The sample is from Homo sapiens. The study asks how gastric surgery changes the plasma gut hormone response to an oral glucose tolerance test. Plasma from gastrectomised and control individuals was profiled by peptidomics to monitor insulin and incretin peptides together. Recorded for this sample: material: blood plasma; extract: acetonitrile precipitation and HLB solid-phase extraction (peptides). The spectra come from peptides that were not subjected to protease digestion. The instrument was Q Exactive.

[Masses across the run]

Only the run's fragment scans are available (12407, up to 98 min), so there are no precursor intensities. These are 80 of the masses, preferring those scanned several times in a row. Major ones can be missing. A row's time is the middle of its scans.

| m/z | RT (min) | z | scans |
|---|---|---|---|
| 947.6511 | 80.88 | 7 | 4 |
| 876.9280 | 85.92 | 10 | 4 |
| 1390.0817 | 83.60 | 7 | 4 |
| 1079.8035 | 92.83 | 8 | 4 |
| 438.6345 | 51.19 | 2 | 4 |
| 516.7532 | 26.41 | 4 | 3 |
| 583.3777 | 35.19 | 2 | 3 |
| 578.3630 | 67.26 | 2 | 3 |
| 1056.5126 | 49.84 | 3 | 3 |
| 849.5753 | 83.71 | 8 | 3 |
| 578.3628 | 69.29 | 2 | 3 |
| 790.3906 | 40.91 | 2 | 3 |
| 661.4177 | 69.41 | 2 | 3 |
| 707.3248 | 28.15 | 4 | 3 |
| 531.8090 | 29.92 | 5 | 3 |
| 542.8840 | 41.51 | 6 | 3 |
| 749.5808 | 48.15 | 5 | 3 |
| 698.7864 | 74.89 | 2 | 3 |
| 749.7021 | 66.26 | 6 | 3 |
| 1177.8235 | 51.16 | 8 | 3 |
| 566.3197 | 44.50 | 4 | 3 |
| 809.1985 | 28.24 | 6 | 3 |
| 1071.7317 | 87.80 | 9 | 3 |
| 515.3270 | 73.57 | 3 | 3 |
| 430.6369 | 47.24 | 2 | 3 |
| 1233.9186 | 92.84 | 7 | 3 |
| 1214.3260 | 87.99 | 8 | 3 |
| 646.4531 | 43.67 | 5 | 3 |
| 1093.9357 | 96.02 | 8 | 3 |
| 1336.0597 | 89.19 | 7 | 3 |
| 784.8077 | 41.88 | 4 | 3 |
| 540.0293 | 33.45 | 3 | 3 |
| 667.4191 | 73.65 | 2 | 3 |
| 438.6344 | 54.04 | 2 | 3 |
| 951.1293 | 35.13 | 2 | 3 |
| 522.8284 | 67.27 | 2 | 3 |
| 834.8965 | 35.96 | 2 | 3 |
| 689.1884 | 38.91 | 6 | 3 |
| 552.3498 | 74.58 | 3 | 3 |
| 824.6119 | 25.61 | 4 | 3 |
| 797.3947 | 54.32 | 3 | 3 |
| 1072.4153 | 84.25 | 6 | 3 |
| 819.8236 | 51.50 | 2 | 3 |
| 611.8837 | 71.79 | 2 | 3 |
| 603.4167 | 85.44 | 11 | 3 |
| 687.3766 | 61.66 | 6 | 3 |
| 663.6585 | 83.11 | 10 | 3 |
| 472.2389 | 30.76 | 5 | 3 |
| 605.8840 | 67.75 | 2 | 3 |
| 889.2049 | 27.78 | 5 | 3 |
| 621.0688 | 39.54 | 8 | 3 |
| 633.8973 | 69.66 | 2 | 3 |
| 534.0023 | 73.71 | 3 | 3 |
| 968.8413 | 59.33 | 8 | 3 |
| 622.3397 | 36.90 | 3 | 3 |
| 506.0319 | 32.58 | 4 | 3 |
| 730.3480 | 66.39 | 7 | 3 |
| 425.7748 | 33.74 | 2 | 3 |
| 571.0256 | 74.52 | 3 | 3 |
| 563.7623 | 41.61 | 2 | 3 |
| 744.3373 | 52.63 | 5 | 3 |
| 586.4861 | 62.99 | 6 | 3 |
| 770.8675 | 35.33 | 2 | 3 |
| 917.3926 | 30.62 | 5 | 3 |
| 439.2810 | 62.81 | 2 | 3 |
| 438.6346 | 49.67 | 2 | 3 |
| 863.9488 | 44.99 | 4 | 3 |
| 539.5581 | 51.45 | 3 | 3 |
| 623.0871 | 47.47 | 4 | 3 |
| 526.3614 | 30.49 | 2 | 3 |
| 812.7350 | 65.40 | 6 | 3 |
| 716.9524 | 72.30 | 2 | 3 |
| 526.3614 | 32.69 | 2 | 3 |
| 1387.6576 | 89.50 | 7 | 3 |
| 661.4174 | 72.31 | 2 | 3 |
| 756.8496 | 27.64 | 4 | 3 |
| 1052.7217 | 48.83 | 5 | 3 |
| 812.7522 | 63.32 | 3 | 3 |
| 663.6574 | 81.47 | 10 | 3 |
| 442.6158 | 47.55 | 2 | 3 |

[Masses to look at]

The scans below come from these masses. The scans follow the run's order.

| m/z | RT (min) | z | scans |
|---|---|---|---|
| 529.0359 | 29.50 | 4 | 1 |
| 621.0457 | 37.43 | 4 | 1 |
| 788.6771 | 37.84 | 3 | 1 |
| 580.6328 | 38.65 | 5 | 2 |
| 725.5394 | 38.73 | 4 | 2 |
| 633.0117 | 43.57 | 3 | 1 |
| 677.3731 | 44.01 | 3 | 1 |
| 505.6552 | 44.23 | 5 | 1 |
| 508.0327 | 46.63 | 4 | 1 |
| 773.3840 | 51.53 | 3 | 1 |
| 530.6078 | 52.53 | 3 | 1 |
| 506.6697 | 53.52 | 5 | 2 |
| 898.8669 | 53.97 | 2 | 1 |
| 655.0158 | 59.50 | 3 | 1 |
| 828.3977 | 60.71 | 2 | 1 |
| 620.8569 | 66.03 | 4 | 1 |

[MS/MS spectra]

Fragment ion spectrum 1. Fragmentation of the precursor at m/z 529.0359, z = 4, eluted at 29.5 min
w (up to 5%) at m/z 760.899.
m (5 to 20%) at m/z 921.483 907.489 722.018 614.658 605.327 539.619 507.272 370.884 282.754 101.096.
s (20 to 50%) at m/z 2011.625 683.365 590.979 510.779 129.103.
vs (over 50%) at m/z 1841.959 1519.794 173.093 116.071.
Peaks accounted for: 116.071 -> y1 +P; 173.093 -> y2 +G; 683.365 -> b15^2; 1519.794 -> b17 +PG; 507.272 -> b17^3; 539.619 -> b18^3 +P; 590.979 -> b20^3 +PG; 1841.959 -> b21 +A; 921.483 -> b21^2; 614.658 -> b21^3
Putative IDs:
1) KGAAGEPGKAGERGVPGPPGAVGP: strong, 90%

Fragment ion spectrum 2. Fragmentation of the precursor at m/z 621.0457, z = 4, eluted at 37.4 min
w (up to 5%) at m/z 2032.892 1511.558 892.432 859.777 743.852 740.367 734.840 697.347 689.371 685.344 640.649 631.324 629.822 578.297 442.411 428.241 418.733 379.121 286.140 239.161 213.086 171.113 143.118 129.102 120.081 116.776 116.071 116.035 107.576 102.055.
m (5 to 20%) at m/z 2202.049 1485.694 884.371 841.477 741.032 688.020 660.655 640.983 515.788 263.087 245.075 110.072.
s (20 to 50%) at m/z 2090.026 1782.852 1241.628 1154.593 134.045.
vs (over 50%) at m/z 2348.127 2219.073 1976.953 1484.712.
Peaks accounted for: 134.045 -> y1 +D; 263.087 -> y2 +E; 884.371 -> y8; 428.241 -> b7^2; 1154.593 -> b10 +PSD; 1241.628 -> b11 +S; 685.344 -> b12^2 +Q; 1484.712 -> b13 +D; 1782.852 -> b16 +LGQ; 640.649 -> b17^3 +H; 1976.953 -> b18 +G; 2090.026 -> b19 +L; 697.347 -> b19^3; 2219.073 -> b20 +E; 740.367 -> b20^3; 2348.127 -> b21 +E; 116.035 -> y1-18; 245.075 -> y2-18; 2202.049 -> b20-17; 143.118 -> int LG-28; 171.113 -> int LG; 286.140 -> int DLG; 102.055 -> immonium E; 110.072 -> immonium H; 640.983 -> b17^3 iso1
Putative IDs:
1) RSLDRNLPSDSQDLGQHGLEED: very strong, 99%

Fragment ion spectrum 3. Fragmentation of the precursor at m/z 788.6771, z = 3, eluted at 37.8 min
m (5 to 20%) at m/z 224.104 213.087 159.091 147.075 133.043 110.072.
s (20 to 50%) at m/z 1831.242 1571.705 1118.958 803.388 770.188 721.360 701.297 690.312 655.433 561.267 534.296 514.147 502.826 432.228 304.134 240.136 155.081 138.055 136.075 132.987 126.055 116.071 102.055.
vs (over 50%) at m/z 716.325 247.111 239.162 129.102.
Peaks accounted for: 247.111 -> y2 +PM; 304.134 -> y3 +G; 432.228 -> y4 +K; 561.267 -> y5 +E; 690.312 -> y6 +E; 803.388 -> y7 +L; 716.325 -> b5; 701.297 -> b12^2; 102.055 -> immonium E; 133.043 -> immonium C(cam); 159.091 -> immonium W
Putative IDs:
1) WVRC[Carbamidomethyl]NPDSNSANC[Carbamidomethyl]LEEKGPM: strong, 90%

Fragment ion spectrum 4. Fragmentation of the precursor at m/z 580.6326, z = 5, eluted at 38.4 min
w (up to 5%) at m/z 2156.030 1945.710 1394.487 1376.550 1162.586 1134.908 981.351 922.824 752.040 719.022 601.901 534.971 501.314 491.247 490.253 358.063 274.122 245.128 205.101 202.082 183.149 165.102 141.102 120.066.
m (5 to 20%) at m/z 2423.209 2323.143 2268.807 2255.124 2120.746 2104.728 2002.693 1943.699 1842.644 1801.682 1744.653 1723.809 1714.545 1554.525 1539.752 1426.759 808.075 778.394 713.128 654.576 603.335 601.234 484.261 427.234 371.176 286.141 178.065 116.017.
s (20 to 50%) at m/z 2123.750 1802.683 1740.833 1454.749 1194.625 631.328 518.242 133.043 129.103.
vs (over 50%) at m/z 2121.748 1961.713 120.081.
Peaks accounted for: 120.066 -> y1 +T; 1744.653 -> y13; 1801.682 -> y14 +G; 601.234 -> y14^3; 1961.713 -> y15 +C[Carbamidomethyl]; 981.351 -> y15^2; 654.576 -> y15^3; 2121.748 -> y16 +C[Carbamidomethyl]; 2268.807 -> y17 +F; 1134.908 -> y17^2; 245.128 -> b2 +FP; 518.242 -> b4 +IC[Carbamidomethyl]; 631.328 -> b5 +I; 778.394 -> b6 +F; 1943.699 -> y15-18; 2104.728 -> y16-17; 603.335 -> a5; 274.122 -> int IC[Carbamidomethyl]; 371.176 -> int PIC[Carbamidomethyl]; 484.261 -> int PIC[Carbamidomethyl]I; 120.081 -> immonium F; 133.043 -> immonium C(cam); 1802.683 -> y14 iso1
Putative IDs:
1) FPIC[Carbamidomethyl]IFC[Carbamidomethyl]C[Carbamidomethyl]GC[Carbamidomethyl]C[Carbamidomethyl]HRSKC[Carbamidomethyl]GMC[Carbamidomethyl]C[Carbamidomethyl]KT: strong, 90%

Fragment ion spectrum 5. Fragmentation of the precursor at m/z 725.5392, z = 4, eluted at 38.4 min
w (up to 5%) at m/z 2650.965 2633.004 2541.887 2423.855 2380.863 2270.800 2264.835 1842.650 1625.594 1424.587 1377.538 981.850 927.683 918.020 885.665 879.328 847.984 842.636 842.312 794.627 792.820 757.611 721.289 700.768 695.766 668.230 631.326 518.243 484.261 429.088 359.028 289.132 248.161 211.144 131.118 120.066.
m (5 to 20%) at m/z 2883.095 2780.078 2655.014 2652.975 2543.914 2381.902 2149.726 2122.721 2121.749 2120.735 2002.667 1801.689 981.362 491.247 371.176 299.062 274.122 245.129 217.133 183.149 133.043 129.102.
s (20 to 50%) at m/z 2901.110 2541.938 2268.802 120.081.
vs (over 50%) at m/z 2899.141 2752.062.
The same neutral mass as scan 4, at another charge and at about the same time. The peaks in common include that scan's b2, b4, b5, y1, y14, y15^2, y16 and y17.
Peaks accounted for: 120.066 -> y1 +T; 248.161 -> y2 +K; 1424.587 -> y11; 792.820 -> y12^2 +C[Carbamidomethyl]; 1801.689 -> y14 +GC[Carbamidomethyl]; 981.362 -> y15^2 +C[Carbamidomethyl]; 2121.749 -> y16 +C[Carbamidomethyl]; 2268.802 -> y17 +F; 2381.902 -> y18 +I; 2541.938 -> y19 +C[Carbamidomethyl]; 847.984 -> y19^3; 2655.014 -> y20 +I; 885.665 -> y20^3; 2752.062 -> y21 +P; 918.020 -> y21^3; 245.129 -> b2 +FP; 518.243 -> b4 +IC[Carbamidomethyl]; 631.326 -> b5 +I; 2780.078 -> b21; 217.133 -> a2; 721.289 -> precursor-17^4; 2899.141 -> precursor; 183.149 -> int PI-28; 211.144 -> int PI; 274.122 -> int IC[Carbamidomethyl]; 289.132 -> int KC[Carbamidomethyl]; 371.176 -> int PIC[Carbamidomethyl]; 484.261 -> int PIC[Carbamidomethyl]I; 120.081 -> immonium F; 133.043 -> immonium C(cam)
Putative IDs:
1) FPIC[Carbamidomethyl]IFC[Carbamidomethyl]C[Carbamidomethyl]GC[Carbamidomethyl]C[Carbamidomethyl]HRSKC[Carbamidomethyl]GMC[Carbamidomethyl]C[Carbamidomethyl]KT: very strong, 99%

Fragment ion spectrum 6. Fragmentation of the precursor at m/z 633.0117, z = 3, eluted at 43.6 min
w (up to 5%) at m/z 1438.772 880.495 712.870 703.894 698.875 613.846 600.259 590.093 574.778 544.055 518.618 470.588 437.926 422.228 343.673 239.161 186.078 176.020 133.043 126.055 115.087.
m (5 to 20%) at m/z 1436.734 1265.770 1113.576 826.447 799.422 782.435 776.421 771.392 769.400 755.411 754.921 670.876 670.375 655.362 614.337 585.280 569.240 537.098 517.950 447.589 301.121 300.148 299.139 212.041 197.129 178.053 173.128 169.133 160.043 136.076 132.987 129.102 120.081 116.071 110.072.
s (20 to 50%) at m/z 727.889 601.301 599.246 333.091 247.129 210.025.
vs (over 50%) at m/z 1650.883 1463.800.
Peaks accounted for: 247.129 -> y2 +LD; 422.228 -> b4; 585.280 -> b5 +Y; 343.673 -> b6^2 +T; 799.422 -> b7 +I; 1113.576 -> b10 +GKE; 613.846 -> b11^2 +I; 670.375 -> b12^2 +I; 727.889 -> b13^2 +D; 776.421 -> b14^2 +P; 1650.883 -> b15 +V; 826.447 -> y15-18^2; 110.072 -> immonium H; 136.076 -> immonium Y
Putative IDs:
1) ARGHYTIGKEIIDPVLD: very strong, 99%

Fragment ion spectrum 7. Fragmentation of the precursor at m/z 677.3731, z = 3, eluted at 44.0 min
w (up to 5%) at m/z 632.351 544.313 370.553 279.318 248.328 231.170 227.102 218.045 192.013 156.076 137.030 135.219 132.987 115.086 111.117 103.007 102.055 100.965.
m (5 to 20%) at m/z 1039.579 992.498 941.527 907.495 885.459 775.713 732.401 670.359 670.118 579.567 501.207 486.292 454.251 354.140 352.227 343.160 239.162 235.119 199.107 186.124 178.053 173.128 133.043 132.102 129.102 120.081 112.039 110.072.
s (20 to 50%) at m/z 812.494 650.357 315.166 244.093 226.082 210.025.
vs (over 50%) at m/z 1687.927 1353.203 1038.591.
Peaks accounted for: 132.102 -> y1 +L; 231.170 -> y2 +V; 486.292 -> y5 +PGT; 812.494 -> y8 +GIR; 941.527 -> y9 +E; 1038.591 -> y10 +P; 1687.927 -> y16; 244.093 -> b2 +[Acetyl]-SN; 343.160 -> b3 +V; 992.498 -> b9; 226.082 -> b2-18; 102.055 -> a1; 315.166 -> a3; 199.107 -> int PE-28; 227.102 -> int PE; 235.119 -> int PH; 650.357 -> int PHKSSL; 110.072 -> immonium H
Putative IDs:
1) [Acetyl]-SNVPHKSSLPEGIRPGTVL: strong, 90%

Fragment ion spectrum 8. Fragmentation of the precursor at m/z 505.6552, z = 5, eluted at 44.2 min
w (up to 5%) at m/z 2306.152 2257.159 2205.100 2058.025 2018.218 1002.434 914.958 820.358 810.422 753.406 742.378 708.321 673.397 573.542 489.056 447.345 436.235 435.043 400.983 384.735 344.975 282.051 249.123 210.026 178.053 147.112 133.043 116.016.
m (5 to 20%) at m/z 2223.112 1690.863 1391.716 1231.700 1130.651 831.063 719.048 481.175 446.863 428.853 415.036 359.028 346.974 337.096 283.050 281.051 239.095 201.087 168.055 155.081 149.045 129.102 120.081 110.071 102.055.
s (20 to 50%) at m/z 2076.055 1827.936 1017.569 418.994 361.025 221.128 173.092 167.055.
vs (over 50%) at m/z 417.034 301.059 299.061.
Peaks accounted for: 147.112 -> y1 +K; 673.397 -> y5; 1017.569 -> y8 +SEK; 1130.651 -> y9 +L; 1231.700 -> y10 +T; 1391.716 -> y11 +C[Carbamidomethyl]; 810.422 -> y13^2 +DI; 1690.863 -> y14 +A; 1827.936 -> y15 +H; 2076.055 -> y17 +TF; 2223.112 -> y18 +F; 201.087 -> b2 +AE; 129.102 -> y1-18; 2058.025 -> y17-18; 2205.100 -> y18-18; 2306.152 -> y19-18; 1002.434 -> b9-18; 173.092 -> a2; 102.055 -> immonium E; 110.071 -> immonium H; 120.081 -> immonium F; 133.043 -> immonium C(cam)
Putative IDs:
1) AETFTFHADIC[Carbamidomethyl]TLSEKERQIK: very strong, 99%

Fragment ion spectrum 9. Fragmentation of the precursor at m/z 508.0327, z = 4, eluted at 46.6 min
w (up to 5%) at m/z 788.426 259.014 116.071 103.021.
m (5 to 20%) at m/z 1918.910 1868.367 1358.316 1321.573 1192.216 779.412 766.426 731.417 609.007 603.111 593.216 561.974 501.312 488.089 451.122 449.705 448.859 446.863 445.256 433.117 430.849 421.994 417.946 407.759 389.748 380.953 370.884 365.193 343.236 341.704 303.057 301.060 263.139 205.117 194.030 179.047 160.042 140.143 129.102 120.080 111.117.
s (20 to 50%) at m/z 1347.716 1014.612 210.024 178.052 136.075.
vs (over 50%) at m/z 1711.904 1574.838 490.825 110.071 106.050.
Peaks accounted for: 106.050 -> y1 +S; 205.117 -> y2 +V; 407.759 -> b7^2; 1347.716 -> b12; 1574.838 -> b14 +LN; 1711.904 -> b15 +H; 609.007 -> b16^3 +L; 779.412 -> y7-18; 365.193 -> int LNH; 110.071 -> immonium H; 136.075 -> immonium Y
Putative IDs:
1) RTLKLTTPTYGDLNHLVS: strong, 90%

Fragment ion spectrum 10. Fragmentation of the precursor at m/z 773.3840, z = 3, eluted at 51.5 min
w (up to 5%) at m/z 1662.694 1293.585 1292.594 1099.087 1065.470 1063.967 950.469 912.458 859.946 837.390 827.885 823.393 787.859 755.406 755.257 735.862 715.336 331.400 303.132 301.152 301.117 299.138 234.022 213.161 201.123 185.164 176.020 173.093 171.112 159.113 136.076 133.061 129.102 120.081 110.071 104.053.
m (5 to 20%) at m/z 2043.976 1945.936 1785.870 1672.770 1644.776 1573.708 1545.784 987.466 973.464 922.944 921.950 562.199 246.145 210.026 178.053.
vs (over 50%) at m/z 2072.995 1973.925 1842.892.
Peaks accounted for: 133.061 -> y2 +GG; 246.145 -> y3 +I; 1065.470 -> b9; 1292.594 -> b11 +QV; 715.336 -> b12^2 +H; 1573.708 -> b14 +GS; 1672.770 -> b15 +V; 1785.870 -> b16 +L; 1842.892 -> b17 +G; 921.950 -> b17^2; 1973.925 -> b18 +M; 987.466 -> b18^2; 2072.995 -> b19 +V; 827.885 -> b15-18^2; 1945.936 -> a18; 171.112 -> int AV; 185.164 -> int VL-28; 213.161 -> int VL; 104.053 -> immonium M; 110.071 -> immonium H; 136.076 -> immonium Y
Putative IDs:
1) YTGERC[Carbamidomethyl]QAVQVHGSVLGMVIGG: strong, 90%

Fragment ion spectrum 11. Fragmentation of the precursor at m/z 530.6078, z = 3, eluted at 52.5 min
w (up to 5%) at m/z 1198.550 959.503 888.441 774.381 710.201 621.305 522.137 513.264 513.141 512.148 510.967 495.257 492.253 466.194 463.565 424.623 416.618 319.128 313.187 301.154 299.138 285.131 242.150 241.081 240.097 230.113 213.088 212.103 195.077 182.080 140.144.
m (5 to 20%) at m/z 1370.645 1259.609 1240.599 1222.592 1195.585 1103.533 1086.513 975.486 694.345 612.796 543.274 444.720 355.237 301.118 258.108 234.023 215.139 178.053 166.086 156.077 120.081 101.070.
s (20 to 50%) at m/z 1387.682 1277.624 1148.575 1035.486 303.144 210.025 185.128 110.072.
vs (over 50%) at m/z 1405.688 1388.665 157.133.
Peaks accounted for: 166.086 -> y1 +F; 303.144 -> y2 +H; 774.381 -> y6; 888.441 -> y7 +N; 444.720 -> y7^2; 1035.486 -> y8 +F; 1148.575 -> y9 +I; 1277.624 -> y10 +E; 1405.688 -> y11 +Q; 185.128 -> b2 +AI; 313.187 -> b3 +Q; 1259.609 -> y10-18; 1387.682 -> y11-18; 1388.665 -> y11-17; 694.345 -> y11-18^2; 157.133 -> a2; 230.113 -> int QE-28; 240.097 -> int QE-18; 242.150 -> int IQ; 258.108 -> int QE; 101.070 -> immonium Q; 110.072 -> immonium H; 120.081 -> immonium F
Putative IDs:
1) AIQEIFNRVSEHF: very strong, 99%

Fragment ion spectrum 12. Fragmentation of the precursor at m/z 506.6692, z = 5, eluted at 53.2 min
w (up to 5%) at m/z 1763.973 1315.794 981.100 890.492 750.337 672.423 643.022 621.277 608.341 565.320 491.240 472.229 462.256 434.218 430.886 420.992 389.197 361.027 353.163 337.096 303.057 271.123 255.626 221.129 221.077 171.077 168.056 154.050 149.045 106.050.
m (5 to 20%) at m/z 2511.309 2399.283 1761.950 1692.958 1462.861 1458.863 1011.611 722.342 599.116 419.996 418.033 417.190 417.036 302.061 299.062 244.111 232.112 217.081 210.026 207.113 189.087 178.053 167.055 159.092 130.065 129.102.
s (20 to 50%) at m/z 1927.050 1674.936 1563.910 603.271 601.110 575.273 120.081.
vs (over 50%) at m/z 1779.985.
Peaks accounted for: 106.050 -> y1 +S; 221.077 -> y2 +D; 462.256 -> y4 +KI; 1315.794 -> y11; 1462.861 -> y12 +F; 1563.910 -> y13 +T; 1692.958 -> y14 +E; 1779.985 -> y15 +S; 890.492 -> y15^2; 1927.050 -> y16 +F; 643.022 -> y16^3; 417.190 -> b3 +MRE; 603.271 -> b4 +W; 750.337 -> b5 +F; 1674.936 -> y14-18; 271.123 -> b2-17; 389.197 -> a3; 575.273 -> a4; 722.342 -> a5; 189.087 -> int SE-28; 217.081 -> int SE; 472.229 -> int REW; 120.081 -> immonium F; 159.092 -> immonium W
Putative IDs:
1) MREWFSETFQKVKEKLKIDS: very strong, 99%

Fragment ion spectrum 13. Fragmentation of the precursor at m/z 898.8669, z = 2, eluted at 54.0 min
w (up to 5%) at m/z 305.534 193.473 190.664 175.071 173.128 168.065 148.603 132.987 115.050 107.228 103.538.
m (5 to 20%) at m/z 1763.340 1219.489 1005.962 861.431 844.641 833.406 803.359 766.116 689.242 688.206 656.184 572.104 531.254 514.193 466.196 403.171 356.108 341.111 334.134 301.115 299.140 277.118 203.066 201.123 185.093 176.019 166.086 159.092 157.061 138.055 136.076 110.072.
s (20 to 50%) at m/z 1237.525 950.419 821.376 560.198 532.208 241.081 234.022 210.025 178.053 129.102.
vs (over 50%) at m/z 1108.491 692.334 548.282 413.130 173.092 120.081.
Peaks accounted for: 166.086 -> y1 +F; 548.282 -> y4 +PRE; 692.334 -> y6 +GS; 821.376 -> y7 +E; 950.419 -> y8 +E; 1108.491 -> y10 +GT; 1237.525 -> y11 +E; 241.081 -> b2 +[Gln->pyro-Glu]-QE; 356.108 -> b3 +D; 413.130 -> b4 +G; 560.198 -> b5 +F; 689.242 -> b6 +E; 277.118 -> y2-18; 531.254 -> y4-17; 803.359 -> y7-18; 185.093 -> int SP; 120.081 -> immonium F
Putative IDs:
1) [Gln->pyro-Glu]-QEDGFEGTEEGSPREF: very strong, 99%

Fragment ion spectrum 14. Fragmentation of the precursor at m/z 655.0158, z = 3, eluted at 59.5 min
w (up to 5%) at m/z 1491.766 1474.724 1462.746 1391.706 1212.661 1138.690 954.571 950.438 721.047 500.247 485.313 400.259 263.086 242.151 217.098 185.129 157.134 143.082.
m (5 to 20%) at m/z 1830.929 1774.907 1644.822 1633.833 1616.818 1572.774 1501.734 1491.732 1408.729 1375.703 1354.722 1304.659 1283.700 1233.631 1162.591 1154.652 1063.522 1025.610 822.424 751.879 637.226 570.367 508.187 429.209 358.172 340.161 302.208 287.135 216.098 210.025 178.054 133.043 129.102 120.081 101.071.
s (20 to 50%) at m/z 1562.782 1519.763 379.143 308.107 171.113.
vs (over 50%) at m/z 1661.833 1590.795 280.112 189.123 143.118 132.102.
Peaks accounted for: 132.102 -> y1 +L; 189.123 -> y2 +G; 302.208 -> y3 +L; 308.107 -> b2 +C[Carbamidomethyl]F; 379.143 -> b3 +A; 508.187 -> b4 +E; 637.226 -> b5 +E; 950.438 -> b8 +GKK; 1063.522 -> b9 +L; 1162.591 -> b10 +V; 1233.631 -> b11 +A; 1304.659 -> b12 +A; 1391.706 -> b13 +S; 1519.763 -> b14 +Q; 1590.795 -> b15 +A; 1661.833 -> b16 +A; 1774.907 -> b17 +L; 171.113 -> y2-18; 1501.734 -> b14-18; 1572.774 -> b15-18; 1644.822 -> b16-17; 822.424 -> b16-18^2; 133.043 -> a1; 280.112 -> a2; 1491.766 -> a14; 1633.833 -> a16; 143.082 -> int AA; 157.134 -> int AL-28; 185.129 -> int AL; 216.098 -> int SQ; 242.151 -> int VAA; 287.135 -> int ASQ; 358.172 -> int AASQ; 101.071 -> immonium Q; 120.081 -> immonium F
Putative IDs:
1) C[Carbamidomethyl]FAEEGKKLVAASQAALGL: very strong, 99%

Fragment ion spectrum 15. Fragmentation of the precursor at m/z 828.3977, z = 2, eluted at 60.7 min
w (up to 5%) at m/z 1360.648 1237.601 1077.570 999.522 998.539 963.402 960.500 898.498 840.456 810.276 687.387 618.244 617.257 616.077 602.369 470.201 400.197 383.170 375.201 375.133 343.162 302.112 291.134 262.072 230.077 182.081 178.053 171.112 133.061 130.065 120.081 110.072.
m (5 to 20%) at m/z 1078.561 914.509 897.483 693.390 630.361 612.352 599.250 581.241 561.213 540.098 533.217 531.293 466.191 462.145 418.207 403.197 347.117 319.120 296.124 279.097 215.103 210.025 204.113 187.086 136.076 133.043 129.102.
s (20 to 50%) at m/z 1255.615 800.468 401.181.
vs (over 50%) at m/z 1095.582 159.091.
Peaks accounted for: 182.081 -> y1 +Y; 296.124 -> y2 +N; 693.390 -> y6; 840.456 -> y7 +F; 897.483 -> y8 +G; 998.539 -> y9 +T; 1095.582 -> y10 +P; 1255.615 -> y11 +C[Carbamidomethyl]; 215.103 -> b2 +VD; 401.181 -> b3 +W; 561.213 -> b4 +C[Carbamidomethyl]; 963.402 -> b8; 279.097 -> y2-17; 1077.570 -> y10-18; 1078.561 -> y10-17; 1237.601 -> y11-18; 383.170 -> b3-18; 533.217 -> a4; 171.112 -> int GI; 302.112 -> int DW; 319.120 -> int WC[Carbamidomethyl]-28; 347.117 -> int WC[Carbamidomethyl]; 403.197 -> int PTGF; 462.145 -> int DWC[Carbamidomethyl]; 531.293 -> int PTGFK; 630.361 -> int PTGFKV; 120.081 -> immonium F; 133.043 -> immonium C(cam); 136.076 -> immonium Y; 159.091 -> immonium W
Putative IDs:
1) VDWC[Carbamidomethyl]PTGFKVGINY: very strong, 99%

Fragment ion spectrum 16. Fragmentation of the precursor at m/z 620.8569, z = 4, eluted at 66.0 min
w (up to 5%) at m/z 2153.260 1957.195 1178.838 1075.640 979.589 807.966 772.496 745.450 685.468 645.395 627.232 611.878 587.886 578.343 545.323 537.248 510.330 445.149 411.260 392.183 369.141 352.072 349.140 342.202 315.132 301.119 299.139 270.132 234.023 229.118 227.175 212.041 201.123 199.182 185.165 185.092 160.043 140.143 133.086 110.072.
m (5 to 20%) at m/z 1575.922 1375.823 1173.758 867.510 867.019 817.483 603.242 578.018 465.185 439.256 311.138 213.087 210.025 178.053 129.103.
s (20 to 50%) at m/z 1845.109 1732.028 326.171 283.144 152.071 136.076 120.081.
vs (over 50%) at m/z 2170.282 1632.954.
Peaks accounted for: 1173.758 -> y10; 1375.823 -> y12 +SD; 1575.922 -> y14 +SL; 1632.954 -> y15 +G; 1732.028 -> y16 +V; 578.018 -> y16^3; 1845.109 -> y17 +L; 979.589 -> y18^2 +L; 2170.282 -> y20 +PD; 311.138 -> b2 +FY; 510.330 -> y9-17^2; 807.966 -> y15-18^2; 2153.260 -> y20-17; 283.144 -> a2; 185.092 -> int PD-28; 199.182 -> int LL-28; 201.123 -> int SL; 213.087 -> int PD; 227.175 -> int LL; 229.118 -> int DL; 326.171 -> int PDL; 342.202 -> int DLL; 439.256 -> int PDLL; 110.072 -> immonium H; 120.081 -> immonium F; 136.076 -> immonium Y
Putative IDs:
1) FYPDLLVGSLSDHIVLLRARPV: strong, 90%

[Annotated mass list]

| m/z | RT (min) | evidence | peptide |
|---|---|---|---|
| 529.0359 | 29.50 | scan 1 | KGAAGEPGKAGERGVPGPPGAVGP |
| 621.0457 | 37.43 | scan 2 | RSLDRNLPSDSQDLGQHGLEED |
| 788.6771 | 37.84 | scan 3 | WVRC[Carbamidomethyl]NPDSNSANC[Carbamidomethyl]LEEKGPM |
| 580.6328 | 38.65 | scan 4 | FPIC[Carbamidomethyl]IFC[Carbamidomethyl]C[Carbamidomethyl]GC[Carbamidomethyl]C[Carbamidomethyl]HRSKC[Carbamidomethyl]GMC[Carbamidomethyl]C[Carbamidomethyl]KT |
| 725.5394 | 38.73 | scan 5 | FPIC[Carbamidomethyl]IFC[Carbamidomethyl]C[Carbamidomethyl]GC[Carbamidomethyl]C[Carbamidomethyl]HRSKC[Carbamidomethyl]GMC[Carbamidomethyl]C[Carbamidomethyl]KT |
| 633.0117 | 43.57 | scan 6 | ARGHYTIGKEIIDPVLD |
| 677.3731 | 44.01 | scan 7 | [Acetyl]-SNVPHKSSLPEGIRPGTVL |
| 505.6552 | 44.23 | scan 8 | AETFTFHADIC[Carbamidomethyl]TLSEKERQIK |
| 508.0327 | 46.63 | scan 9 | RTLKLTTPTYGDLNHLVS |
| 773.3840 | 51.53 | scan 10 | YTGERC[Carbamidomethyl]QAVQVHGSVLGMVIGG |
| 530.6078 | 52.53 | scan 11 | AIQEIFNRVSEHF |
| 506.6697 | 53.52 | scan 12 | MREWFSETFQKVKEKLKIDS |
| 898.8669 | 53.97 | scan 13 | [Gln->pyro-Glu]-QEDGFEGTEEGSPREF |
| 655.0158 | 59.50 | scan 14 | C[Carbamidomethyl]FAEEGKKLVAASQAALGL |
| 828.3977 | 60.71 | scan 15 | VDWC[Carbamidomethyl]PTGFKVGINY |
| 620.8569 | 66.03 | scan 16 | FYPDLLVGSLSDHIVLLRARPV |